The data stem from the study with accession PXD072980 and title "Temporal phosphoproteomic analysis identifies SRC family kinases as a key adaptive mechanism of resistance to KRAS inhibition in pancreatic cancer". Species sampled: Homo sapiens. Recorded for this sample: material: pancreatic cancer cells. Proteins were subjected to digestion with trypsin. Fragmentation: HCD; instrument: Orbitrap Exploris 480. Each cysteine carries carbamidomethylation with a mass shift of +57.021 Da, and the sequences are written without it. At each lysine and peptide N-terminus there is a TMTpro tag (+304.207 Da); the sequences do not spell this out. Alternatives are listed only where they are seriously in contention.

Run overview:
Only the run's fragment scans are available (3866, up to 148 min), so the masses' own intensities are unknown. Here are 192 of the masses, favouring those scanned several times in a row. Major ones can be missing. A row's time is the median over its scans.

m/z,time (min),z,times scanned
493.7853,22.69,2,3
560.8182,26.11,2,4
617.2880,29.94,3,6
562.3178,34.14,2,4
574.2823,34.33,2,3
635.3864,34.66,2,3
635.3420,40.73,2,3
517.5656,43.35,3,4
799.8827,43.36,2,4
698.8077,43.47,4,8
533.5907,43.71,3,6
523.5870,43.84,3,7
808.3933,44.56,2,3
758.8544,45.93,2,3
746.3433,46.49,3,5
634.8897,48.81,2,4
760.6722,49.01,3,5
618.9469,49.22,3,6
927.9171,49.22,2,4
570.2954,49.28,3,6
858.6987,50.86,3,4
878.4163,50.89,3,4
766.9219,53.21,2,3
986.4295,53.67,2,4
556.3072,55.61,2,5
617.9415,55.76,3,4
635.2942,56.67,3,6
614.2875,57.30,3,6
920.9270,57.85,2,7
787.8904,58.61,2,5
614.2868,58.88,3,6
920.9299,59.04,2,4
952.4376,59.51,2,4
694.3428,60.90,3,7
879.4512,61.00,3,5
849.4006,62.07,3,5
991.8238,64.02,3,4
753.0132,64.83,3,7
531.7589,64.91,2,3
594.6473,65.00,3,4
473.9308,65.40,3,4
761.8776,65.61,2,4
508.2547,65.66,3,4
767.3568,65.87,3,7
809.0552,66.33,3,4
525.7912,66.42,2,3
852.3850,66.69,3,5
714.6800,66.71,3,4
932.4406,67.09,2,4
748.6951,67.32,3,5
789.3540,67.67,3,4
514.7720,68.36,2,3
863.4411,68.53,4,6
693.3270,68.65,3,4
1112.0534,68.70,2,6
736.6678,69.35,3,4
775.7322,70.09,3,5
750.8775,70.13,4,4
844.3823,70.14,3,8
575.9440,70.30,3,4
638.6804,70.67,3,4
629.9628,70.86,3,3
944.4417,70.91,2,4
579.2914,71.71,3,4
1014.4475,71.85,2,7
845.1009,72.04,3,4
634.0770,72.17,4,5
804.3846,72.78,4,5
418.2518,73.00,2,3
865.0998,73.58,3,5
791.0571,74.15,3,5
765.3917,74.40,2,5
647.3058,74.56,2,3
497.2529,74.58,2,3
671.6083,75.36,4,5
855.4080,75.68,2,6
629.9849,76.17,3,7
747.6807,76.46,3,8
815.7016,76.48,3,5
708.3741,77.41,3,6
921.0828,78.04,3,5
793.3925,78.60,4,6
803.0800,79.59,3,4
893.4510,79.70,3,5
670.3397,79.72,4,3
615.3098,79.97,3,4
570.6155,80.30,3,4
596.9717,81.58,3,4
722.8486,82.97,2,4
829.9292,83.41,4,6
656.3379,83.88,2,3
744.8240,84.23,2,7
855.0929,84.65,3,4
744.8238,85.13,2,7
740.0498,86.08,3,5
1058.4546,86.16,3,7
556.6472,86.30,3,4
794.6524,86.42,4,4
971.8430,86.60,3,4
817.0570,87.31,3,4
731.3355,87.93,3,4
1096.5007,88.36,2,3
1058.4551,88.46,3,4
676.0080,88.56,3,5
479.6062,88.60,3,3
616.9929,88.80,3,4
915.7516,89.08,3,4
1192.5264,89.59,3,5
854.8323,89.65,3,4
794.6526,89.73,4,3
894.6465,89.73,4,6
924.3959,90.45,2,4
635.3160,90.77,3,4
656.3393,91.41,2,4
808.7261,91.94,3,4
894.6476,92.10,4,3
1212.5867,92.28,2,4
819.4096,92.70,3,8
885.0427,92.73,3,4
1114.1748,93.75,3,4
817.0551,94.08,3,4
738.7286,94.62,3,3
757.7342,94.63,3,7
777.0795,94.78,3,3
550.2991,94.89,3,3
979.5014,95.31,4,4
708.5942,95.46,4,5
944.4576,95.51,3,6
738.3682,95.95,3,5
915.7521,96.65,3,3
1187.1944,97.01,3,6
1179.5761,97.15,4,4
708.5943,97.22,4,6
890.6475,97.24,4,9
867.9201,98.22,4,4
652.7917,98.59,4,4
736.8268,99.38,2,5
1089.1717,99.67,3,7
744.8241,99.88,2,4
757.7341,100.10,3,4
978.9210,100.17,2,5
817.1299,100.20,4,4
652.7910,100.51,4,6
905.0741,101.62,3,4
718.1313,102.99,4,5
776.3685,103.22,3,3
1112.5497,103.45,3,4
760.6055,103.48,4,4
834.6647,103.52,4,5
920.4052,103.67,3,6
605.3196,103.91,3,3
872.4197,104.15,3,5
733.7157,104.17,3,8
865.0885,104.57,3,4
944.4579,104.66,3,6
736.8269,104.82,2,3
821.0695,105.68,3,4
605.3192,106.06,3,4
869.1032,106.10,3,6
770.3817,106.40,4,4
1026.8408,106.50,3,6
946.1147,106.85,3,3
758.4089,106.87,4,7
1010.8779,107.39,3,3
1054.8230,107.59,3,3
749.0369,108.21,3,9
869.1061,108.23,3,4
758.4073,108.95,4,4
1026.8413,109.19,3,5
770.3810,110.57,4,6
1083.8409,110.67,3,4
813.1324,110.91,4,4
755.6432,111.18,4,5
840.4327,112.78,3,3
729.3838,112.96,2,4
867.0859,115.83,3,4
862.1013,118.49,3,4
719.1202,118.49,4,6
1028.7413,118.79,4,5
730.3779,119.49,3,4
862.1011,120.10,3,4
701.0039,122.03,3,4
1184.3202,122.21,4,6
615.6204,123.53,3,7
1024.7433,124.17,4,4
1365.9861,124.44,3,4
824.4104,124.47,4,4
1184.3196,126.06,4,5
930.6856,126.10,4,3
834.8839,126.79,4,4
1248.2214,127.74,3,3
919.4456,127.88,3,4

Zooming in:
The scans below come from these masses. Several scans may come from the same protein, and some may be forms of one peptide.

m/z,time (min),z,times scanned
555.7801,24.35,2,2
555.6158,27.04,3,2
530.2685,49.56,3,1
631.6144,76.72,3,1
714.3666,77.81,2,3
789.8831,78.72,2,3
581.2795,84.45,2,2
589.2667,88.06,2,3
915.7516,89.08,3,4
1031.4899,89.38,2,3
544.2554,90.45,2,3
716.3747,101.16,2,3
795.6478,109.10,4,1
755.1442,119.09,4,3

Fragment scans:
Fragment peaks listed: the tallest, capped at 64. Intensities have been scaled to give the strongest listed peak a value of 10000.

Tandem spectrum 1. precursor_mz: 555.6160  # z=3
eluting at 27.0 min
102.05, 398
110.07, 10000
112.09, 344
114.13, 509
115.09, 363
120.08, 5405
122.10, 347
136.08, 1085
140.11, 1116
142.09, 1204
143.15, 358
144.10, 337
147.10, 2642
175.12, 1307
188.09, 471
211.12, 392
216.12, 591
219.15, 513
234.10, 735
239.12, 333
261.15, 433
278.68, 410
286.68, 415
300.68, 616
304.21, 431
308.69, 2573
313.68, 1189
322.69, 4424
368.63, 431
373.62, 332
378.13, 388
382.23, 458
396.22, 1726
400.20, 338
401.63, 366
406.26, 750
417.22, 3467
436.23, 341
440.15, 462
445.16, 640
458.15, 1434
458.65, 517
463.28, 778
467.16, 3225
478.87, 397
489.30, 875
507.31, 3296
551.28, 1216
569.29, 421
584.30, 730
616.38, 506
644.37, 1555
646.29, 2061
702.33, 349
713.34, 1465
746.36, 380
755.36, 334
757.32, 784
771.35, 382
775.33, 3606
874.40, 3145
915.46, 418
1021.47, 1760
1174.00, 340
Peptide call: TTHFVEGGDAGNR (99%)
Fragment annotation: imm E at 102.05 | imm H at 110.07 | imm R-17 at 112.09 | imm F at 120.08 | y1 at 175.12 | int. TH-28 at 211.12 | int. TH at 239.12 | b3-18^2+ at 313.68 | b3^2+ at 322.69 | b4^2+ at 396.22 | y4-17 at 400.20 | b1 at 406.26 | y4 at 417.22 | b2-18 at 489.30 | b2 at 507.31 | a3 at 616.38 | b3 at 644.37 | y7 at 646.29 | y8-18 at 757.32 | y8 at 775.33 | y9 at 874.40 | y10 at 1021.47

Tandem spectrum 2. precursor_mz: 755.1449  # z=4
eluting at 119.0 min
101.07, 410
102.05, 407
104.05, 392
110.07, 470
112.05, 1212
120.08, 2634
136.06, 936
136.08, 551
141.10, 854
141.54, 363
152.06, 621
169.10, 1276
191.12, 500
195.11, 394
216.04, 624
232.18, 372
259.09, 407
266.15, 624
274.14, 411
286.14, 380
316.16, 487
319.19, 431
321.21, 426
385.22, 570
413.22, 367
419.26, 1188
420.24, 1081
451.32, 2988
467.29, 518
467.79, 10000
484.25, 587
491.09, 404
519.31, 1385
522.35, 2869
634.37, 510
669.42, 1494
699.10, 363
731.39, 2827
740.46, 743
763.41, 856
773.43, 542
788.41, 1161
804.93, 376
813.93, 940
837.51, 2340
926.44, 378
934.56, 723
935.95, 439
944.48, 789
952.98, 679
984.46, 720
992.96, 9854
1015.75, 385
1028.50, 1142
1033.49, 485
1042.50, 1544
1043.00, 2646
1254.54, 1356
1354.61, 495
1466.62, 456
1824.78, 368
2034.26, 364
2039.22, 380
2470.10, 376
Peptide call: DVPDGPLLREETY[+79.9663]DVPPAFAK (98%)
Fragment annotation: imm E at 102.05 | imm F at 120.08 | imm Y at 136.08 | int. PA-28 at 141.10 | int. PA at 169.10 | int. PP at 195.11 | imm Y(ph) at 216.04 | int. EE at 259.09 | int. PPA at 266.15 | int. PAF at 316.16 | int. PPAF at 413.22 | y5^2+ at 419.26 | b1 at 420.24 | y1 at 451.32 | y6^2+ at 467.79 | int. PPAFA at 484.25 | b2 at 519.31 | y2 at 522.35 | b9^2+ at 634.37 | y3 at 669.42 | b4 at 731.39 | y4 at 740.46 | b11^2+ at 763.41 | b5 at 788.41 | b12-18^2+ at 804.93 | b12^2+ at 813.93 | y5 at 837.51 | b13-18^2+ at 926.44 | y6 at 934.56 | b14-17^2+ at 984.46 | b14^2+ at 992.96 | b15-18^2+ at 1033.49 | b15^2+ at 1042.50 | b15^2+ 13C at 1043.00

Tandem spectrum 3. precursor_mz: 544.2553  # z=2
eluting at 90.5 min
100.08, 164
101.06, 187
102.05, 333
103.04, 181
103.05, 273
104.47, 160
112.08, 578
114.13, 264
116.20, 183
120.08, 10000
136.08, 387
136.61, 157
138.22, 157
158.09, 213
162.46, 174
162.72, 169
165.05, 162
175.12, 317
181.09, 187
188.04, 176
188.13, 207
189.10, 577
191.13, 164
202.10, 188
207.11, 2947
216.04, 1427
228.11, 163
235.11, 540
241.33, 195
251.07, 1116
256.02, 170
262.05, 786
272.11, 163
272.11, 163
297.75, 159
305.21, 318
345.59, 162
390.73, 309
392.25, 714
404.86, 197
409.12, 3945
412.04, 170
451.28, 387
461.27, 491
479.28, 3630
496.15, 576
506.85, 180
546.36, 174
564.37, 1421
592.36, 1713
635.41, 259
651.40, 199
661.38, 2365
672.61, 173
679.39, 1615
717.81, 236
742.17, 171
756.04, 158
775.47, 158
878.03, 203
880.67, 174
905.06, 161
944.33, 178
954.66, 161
Peptide call: no reliable match

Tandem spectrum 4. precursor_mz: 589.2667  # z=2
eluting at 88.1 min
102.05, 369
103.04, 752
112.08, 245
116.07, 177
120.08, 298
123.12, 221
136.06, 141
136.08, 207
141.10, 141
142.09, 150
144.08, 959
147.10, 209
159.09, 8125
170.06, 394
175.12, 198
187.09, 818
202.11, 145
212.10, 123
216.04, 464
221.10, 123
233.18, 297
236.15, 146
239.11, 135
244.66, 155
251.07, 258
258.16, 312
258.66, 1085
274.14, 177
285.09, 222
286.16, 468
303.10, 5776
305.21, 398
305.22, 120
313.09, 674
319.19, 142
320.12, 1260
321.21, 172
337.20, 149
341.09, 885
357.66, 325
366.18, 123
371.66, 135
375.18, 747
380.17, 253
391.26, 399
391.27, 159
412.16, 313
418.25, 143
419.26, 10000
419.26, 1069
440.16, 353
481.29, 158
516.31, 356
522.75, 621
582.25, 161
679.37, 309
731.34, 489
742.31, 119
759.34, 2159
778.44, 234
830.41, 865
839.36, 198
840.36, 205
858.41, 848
Peptide call: unassigned

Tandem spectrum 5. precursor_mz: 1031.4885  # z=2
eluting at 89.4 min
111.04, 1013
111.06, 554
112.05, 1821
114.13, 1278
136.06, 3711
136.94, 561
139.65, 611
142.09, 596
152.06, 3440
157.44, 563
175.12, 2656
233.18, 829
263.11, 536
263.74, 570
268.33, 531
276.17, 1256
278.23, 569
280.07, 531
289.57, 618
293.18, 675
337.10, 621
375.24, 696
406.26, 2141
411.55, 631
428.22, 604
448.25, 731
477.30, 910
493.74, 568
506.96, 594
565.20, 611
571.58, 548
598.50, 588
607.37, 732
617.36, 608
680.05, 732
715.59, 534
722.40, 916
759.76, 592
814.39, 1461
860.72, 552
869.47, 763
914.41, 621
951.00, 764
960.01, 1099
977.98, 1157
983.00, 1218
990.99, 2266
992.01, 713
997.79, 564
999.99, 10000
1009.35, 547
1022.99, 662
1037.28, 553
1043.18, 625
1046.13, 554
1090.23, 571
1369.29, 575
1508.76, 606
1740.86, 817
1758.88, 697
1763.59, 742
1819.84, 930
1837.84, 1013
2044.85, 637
Peptide call: TAGTSFM[+15.9949]MTPY[+79.9663]VVTR (50%); TAGTSFMM[+15.9949]TPY[+79.9663]VVTR (45%)
Fragment annotation, assuming the first: y1 at 175.12 | y2 at 276.17 | y3 at 375.24 | b1 at 406.26 | b2 at 477.30 | b4-18 at 617.36 | b5 at 722.40 | y6 at 814.39 | b6 at 869.47

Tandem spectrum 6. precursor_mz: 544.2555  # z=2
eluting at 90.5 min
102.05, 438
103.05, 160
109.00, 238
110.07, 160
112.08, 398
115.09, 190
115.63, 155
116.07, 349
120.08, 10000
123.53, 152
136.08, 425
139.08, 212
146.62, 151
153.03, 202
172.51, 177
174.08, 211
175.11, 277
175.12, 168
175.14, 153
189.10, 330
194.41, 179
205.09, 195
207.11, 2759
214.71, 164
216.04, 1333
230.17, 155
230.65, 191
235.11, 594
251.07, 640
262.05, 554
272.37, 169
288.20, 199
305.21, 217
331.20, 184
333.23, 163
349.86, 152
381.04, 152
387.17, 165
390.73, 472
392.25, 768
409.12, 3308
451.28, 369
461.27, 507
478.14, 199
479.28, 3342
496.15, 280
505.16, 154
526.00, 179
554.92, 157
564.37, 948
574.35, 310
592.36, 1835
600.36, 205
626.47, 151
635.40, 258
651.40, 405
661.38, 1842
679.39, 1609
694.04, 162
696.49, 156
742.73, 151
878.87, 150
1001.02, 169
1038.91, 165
Peptide call: no confident match

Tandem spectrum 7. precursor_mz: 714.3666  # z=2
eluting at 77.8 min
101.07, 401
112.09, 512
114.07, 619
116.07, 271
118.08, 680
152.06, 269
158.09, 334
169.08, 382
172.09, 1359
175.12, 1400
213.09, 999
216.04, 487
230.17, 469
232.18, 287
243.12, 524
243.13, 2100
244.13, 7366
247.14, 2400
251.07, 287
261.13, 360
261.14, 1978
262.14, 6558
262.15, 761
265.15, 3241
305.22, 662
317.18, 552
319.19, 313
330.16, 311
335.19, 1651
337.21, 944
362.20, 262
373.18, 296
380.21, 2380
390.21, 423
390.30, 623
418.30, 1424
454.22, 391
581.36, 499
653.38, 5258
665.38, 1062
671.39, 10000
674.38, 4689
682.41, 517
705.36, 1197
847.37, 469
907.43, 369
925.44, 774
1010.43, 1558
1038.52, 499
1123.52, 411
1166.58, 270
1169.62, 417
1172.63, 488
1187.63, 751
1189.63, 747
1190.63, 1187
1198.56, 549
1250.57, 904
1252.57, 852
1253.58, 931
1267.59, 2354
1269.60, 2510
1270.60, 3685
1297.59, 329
Peptide call: LYTY[+79.9663]IQSR (90%)
Fragment annotation: imm Q at 101.07 | imm R-17 at 112.09 | y1-17 at 158.09 | y1 at 175.12 | imm Y(ph) at 216.04 | y2 at 262.15 | intact tag at 305.22 | y3-17 at 373.18 | y3 at 390.21 | a1 at 390.30 | b1 at 418.30 | b2 at 581.36 | parent-98^2+ at 665.38 | b3 at 682.41 | parent-18^2+ at 705.36 | y6 at 847.37 | b4-18 at 907.43 | b4 at 925.44 | y7 at 1010.43 | b5 at 1038.52 | b6 at 1166.58

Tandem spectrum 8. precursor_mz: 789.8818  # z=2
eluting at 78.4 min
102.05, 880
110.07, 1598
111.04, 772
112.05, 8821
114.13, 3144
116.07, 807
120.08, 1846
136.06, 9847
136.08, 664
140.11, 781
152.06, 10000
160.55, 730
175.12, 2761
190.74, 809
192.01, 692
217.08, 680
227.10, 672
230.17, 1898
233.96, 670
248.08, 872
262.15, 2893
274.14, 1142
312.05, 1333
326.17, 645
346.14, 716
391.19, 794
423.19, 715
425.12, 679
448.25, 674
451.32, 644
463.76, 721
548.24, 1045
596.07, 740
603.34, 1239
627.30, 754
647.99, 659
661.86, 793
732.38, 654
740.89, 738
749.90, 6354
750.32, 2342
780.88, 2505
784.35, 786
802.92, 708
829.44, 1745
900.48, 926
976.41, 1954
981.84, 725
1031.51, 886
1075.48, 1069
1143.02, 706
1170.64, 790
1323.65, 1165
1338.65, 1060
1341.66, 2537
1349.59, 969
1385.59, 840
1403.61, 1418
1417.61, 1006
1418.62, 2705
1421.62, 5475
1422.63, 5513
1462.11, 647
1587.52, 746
Peptide call: Y[+79.9663]MAPEVLESR (99%)
Fragment annotation: imm E at 102.05 | imm Y at 136.08 | y1 at 175.12 | y2 at 262.15 | y3 at 391.19 | b1 at 548.24 | y5 at 603.34 | y6 at 732.38 | parent-98^2+ at 740.89 | b3 at 750.32 | parent-18^2+ at 780.88 | y7 at 829.44 | y8 at 900.48 | b5 at 976.41 | y9 at 1031.51 | b6 at 1075.48

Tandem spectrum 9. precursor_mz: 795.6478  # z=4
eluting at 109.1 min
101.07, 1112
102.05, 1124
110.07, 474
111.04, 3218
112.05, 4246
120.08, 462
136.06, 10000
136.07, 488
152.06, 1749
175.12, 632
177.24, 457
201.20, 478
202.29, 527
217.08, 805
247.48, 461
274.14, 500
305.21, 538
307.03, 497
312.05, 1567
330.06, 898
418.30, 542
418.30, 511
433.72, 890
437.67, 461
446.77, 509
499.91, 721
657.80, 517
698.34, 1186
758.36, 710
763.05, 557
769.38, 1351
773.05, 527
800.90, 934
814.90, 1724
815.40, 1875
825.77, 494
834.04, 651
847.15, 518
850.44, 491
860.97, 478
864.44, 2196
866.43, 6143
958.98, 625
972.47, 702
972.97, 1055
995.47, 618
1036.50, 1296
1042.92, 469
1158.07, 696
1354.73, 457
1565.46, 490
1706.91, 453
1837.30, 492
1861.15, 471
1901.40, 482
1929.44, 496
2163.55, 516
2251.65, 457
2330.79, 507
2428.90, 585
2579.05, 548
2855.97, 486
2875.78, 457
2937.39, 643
Peptide call: LGPGGLDDRY[+79.9663]SLVSEQLEPAATSTYR (90%)
Fragment annotation: imm Q at 101.07 | imm E at 102.05 | imm Y at 136.07 | y1 at 175.12 | intact tag at 305.21 | b1 at 418.30 | y8^2+ at 433.72 | y6 at 698.34 | b11^2+ at 758.36 | y7 at 769.38 | b12^2+ at 814.90 | b12^2+ 13C at 815.40 | b13^2+ at 864.44 | y8 at 866.43 | b15^2+ at 972.47 | b15^2+ 13C at 972.97 | y9 at 995.47 | b16^2+ at 1036.50

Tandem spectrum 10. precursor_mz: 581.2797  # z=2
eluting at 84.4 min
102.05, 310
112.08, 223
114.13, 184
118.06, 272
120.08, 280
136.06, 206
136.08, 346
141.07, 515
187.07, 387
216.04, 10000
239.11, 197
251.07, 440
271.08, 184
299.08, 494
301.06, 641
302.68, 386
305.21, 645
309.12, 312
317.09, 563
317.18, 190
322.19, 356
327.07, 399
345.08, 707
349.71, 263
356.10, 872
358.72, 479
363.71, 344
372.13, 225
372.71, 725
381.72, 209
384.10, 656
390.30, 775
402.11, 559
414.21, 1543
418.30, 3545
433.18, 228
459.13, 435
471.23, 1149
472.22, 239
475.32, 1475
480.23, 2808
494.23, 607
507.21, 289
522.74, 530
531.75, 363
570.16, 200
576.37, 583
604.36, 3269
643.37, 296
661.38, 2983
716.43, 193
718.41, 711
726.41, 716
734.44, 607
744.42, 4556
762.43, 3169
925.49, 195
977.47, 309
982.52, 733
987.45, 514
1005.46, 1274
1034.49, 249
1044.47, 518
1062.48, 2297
Peptide call: unidentified

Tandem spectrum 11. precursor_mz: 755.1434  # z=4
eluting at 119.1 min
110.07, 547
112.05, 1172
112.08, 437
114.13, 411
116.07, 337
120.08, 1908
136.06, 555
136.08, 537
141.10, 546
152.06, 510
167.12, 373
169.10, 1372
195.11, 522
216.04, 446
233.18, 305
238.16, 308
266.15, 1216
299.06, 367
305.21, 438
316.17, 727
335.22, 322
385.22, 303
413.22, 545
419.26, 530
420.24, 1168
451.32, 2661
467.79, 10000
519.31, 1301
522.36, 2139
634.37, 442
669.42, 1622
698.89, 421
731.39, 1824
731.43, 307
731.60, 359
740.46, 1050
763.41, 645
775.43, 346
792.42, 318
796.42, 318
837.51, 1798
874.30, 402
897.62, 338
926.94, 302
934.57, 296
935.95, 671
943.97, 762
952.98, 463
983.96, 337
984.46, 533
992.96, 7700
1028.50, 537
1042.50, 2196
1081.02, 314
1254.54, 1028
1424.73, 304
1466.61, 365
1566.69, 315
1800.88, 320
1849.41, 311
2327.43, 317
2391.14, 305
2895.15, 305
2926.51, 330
Same precursor as scan 2 and at about the same time. Shared peaks include that scan's y1, y2, y3, y4, y5, y5^2+, y6 and y6^2+.
Peptide call: DVPDGPLLREETY[+79.9663]DVPPAFAK (75%); DVPDGPLLREET[+79.9663]YDVPPAFAK (20%)
Fragment annotation, assuming the first: imm F at 120.08 | imm Y at 136.08 | int. PA-28 at 141.10 | int. PP-28 at 167.12 | int. PA at 169.10 | int. PP at 195.11 | imm Y(ph) at 216.04 | int. PPA at 266.15 | intact tag at 305.21 | int. PAF at 316.17 | y3^2+ at 335.22 | int. PPAF at 413.22 | y5^2+ at 419.26 | b1 at 420.24 | y1 at 451.32 | y6^2+ at 467.79 | b2 at 519.31 | y2 at 522.36 | b9^2+ at 634.37 | y3 at 669.42 | b10^2+ at 698.89 | b4 at 731.39 | y4 at 740.46 | b11^2+ at 763.41 | y5 at 837.51 | y6 at 934.57 | b14-18^2+ at 983.96 | b14-17^2+ at 984.46 | b14^2+ at 992.96 | b15^2+ at 1042.50

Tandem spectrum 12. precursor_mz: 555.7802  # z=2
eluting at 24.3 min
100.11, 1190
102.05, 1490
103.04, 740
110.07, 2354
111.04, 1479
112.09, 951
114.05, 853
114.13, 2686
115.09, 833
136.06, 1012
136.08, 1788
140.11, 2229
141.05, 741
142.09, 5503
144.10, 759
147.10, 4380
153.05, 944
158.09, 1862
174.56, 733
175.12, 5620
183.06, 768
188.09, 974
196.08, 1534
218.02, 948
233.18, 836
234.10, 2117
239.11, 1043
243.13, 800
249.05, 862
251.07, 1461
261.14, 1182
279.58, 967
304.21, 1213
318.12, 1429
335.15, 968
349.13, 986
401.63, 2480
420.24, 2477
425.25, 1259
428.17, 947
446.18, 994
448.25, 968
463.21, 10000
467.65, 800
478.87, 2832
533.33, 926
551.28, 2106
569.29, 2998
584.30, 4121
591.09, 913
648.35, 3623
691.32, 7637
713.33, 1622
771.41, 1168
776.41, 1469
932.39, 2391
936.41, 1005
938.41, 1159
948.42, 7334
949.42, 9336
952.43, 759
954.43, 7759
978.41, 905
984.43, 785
Peptide call: unknown

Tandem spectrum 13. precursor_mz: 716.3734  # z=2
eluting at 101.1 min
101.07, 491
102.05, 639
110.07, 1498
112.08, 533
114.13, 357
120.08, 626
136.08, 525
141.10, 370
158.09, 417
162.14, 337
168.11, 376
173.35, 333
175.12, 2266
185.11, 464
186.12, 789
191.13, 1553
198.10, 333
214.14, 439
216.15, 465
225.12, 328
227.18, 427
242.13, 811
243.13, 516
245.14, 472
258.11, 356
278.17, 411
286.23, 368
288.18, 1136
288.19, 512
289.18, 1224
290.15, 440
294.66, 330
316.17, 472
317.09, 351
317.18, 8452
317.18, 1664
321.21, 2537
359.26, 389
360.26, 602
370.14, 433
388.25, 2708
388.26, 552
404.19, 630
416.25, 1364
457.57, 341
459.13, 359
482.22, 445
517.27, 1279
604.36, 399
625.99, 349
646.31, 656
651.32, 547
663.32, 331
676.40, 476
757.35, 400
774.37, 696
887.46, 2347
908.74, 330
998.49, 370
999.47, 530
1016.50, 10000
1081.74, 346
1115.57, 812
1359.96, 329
Peptide call: unassigned

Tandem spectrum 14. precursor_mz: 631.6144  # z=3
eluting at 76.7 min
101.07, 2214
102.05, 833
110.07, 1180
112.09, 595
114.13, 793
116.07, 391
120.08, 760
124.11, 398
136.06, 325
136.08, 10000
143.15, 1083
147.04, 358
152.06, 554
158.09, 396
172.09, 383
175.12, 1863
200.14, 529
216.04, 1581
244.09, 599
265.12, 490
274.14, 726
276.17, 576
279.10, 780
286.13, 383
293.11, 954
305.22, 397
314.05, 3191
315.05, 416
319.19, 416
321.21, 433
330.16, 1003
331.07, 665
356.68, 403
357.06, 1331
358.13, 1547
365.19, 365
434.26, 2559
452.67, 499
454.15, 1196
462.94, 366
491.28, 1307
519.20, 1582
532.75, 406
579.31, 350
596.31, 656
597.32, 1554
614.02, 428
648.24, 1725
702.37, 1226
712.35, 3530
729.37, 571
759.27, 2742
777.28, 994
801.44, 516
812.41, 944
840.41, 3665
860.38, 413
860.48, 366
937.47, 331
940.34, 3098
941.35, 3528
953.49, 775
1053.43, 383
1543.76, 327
Peptide call: EYDQLYEEY[+79.9663]TR (99%)
Fragment annotation: imm Q at 101.07 | imm E at 102.05 | imm R-17 at 112.09 | imm Y at 136.08 | y1-17 at 158.09 | y1 at 175.12 | imm Y(ph) at 216.04 | int. DQ at 244.09 | int. YE-28 at 265.12 | y2 at 276.17 | int. YD at 279.10 | int. YE at 293.11 | intact tag at 305.22 | b1 at 434.26 | y3 at 519.20 | b2-18 at 579.31 | b2 at 597.32 | y4 at 648.24 | b3 at 712.35 | y5-18 at 759.27 | y5 at 777.28 | a4 at 812.41 | b4 at 840.41 | y6 at 940.34 | y6 13C at 941.35 | b5 at 953.49 | y7 at 1053.43

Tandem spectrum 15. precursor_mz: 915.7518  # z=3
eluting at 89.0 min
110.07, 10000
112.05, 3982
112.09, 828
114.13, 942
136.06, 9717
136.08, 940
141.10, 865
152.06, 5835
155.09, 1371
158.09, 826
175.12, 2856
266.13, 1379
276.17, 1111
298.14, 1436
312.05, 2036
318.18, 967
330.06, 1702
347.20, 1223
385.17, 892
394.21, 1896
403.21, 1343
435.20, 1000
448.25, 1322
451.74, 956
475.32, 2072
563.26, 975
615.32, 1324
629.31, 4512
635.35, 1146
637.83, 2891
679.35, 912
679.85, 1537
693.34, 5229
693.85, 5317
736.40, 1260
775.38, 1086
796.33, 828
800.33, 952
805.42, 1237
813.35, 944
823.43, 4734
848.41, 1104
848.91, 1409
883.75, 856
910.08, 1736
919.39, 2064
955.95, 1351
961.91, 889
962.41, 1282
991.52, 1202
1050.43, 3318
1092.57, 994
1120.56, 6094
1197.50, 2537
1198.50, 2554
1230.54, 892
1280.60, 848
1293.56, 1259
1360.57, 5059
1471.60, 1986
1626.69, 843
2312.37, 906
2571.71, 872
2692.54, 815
Peptide call: GLCTSPAEHQYFMTEY[+79.9663]VATR (99%)
Fragment annotation: imm H at 110.07 | imm R-17 at 112.09 | imm Y at 136.08 | y1-17 at 158.09 | y1 at 175.12 | int. HQ at 266.13 | y2 at 276.17 | int. PAE at 298.14 | y3 at 347.20 | int. SPAE at 385.17 | int. PAEH at 435.20 | b2 at 475.32 | int. PAEHQ at 563.26 | b9^2+ at 629.31 | b3 at 635.35 | b10^2+ at 693.34 | b10^2+ 13C at 693.85 | b4 at 736.40 | y6-18 at 800.33 | b5-18 at 805.42 | y12^2+ at 813.35 | b5 at 823.43 | b12^2+ at 848.41 | b12^2+ 13C at 848.91 | parent-17^3+ at 910.08 | y7 at 919.39 | b14-17^2+ at 955.95 | y15^2+ at 961.91 | y15^2+ 13C at 962.41 | b7 at 991.52 | y8 at 1050.43 | a8 at 1092.57 | b8 at 1120.56 | y9 at 1197.50 | y9 13C at 1198.50 | y10 at 1360.57 | y11-17 at 1471.60

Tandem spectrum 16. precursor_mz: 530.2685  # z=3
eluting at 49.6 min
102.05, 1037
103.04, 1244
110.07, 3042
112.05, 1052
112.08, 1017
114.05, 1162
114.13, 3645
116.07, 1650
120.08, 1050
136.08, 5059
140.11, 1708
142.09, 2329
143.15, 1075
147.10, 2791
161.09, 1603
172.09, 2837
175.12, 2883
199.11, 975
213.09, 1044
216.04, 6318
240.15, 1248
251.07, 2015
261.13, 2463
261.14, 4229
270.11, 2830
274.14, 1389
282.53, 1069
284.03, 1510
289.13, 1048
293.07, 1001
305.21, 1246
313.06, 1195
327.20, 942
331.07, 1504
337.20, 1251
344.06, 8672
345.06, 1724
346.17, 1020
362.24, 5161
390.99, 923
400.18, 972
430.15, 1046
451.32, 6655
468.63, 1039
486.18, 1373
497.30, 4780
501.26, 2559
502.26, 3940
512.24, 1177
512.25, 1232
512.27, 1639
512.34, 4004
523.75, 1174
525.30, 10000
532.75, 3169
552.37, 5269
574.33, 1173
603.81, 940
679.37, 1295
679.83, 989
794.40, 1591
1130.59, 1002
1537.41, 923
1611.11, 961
Peptide call: GYPGDY[+79.9663]TK (99%)
Fragment annotation: imm Y at 136.08 | imm Y(ph) at 216.04 | int. PGD at 270.11 | intact tag at 305.21 | b1 at 362.24 | y1 at 451.32 | a2 at 497.30 | y6-18^2+ at 523.75 | b2 at 525.30 | y6^2+ at 532.75 | y2 at 552.37 | b4 at 679.37 | b5 at 794.40

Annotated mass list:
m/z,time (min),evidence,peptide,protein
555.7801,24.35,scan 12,unassigned,-
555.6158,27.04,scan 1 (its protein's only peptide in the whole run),TTHFVEGGDAGNR,RPL7 (rests on one peptide)
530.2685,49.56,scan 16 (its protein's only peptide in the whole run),GYPGDY[+79.9663]TK,GART (rests on one peptide)
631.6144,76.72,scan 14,EYDQLYEEY[+79.9663]TR,PIK3R2
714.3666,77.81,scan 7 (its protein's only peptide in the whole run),LYTY[+79.9663]IQSR,DYRK3 (rests on one peptide)
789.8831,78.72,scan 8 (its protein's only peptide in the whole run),Y[+79.9663]MAPEVLESR,TGFBR2 (rests on one peptide)
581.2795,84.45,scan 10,unassigned,-
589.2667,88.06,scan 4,unassigned,-
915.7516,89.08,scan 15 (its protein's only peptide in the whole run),GLCTSPAEHQYFMTEY[+79.9663]VATR,MAPK7 (rests on one peptide)
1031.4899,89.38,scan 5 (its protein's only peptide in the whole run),TAGTSFM[+15.9949]MTPY[+79.9663]VVTR (site uncertain),MAPK8 (or a close relative) (rests on one peptide)
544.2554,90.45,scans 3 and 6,unassigned,-
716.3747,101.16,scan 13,unassigned,-
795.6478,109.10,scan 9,LGPGGLDDRY[+79.9663]SLVSEQLEPAATSTYR,PKP3
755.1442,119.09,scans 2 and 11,DVPDGPLLREETY[+79.9663]DVPPAFAK,BCAR1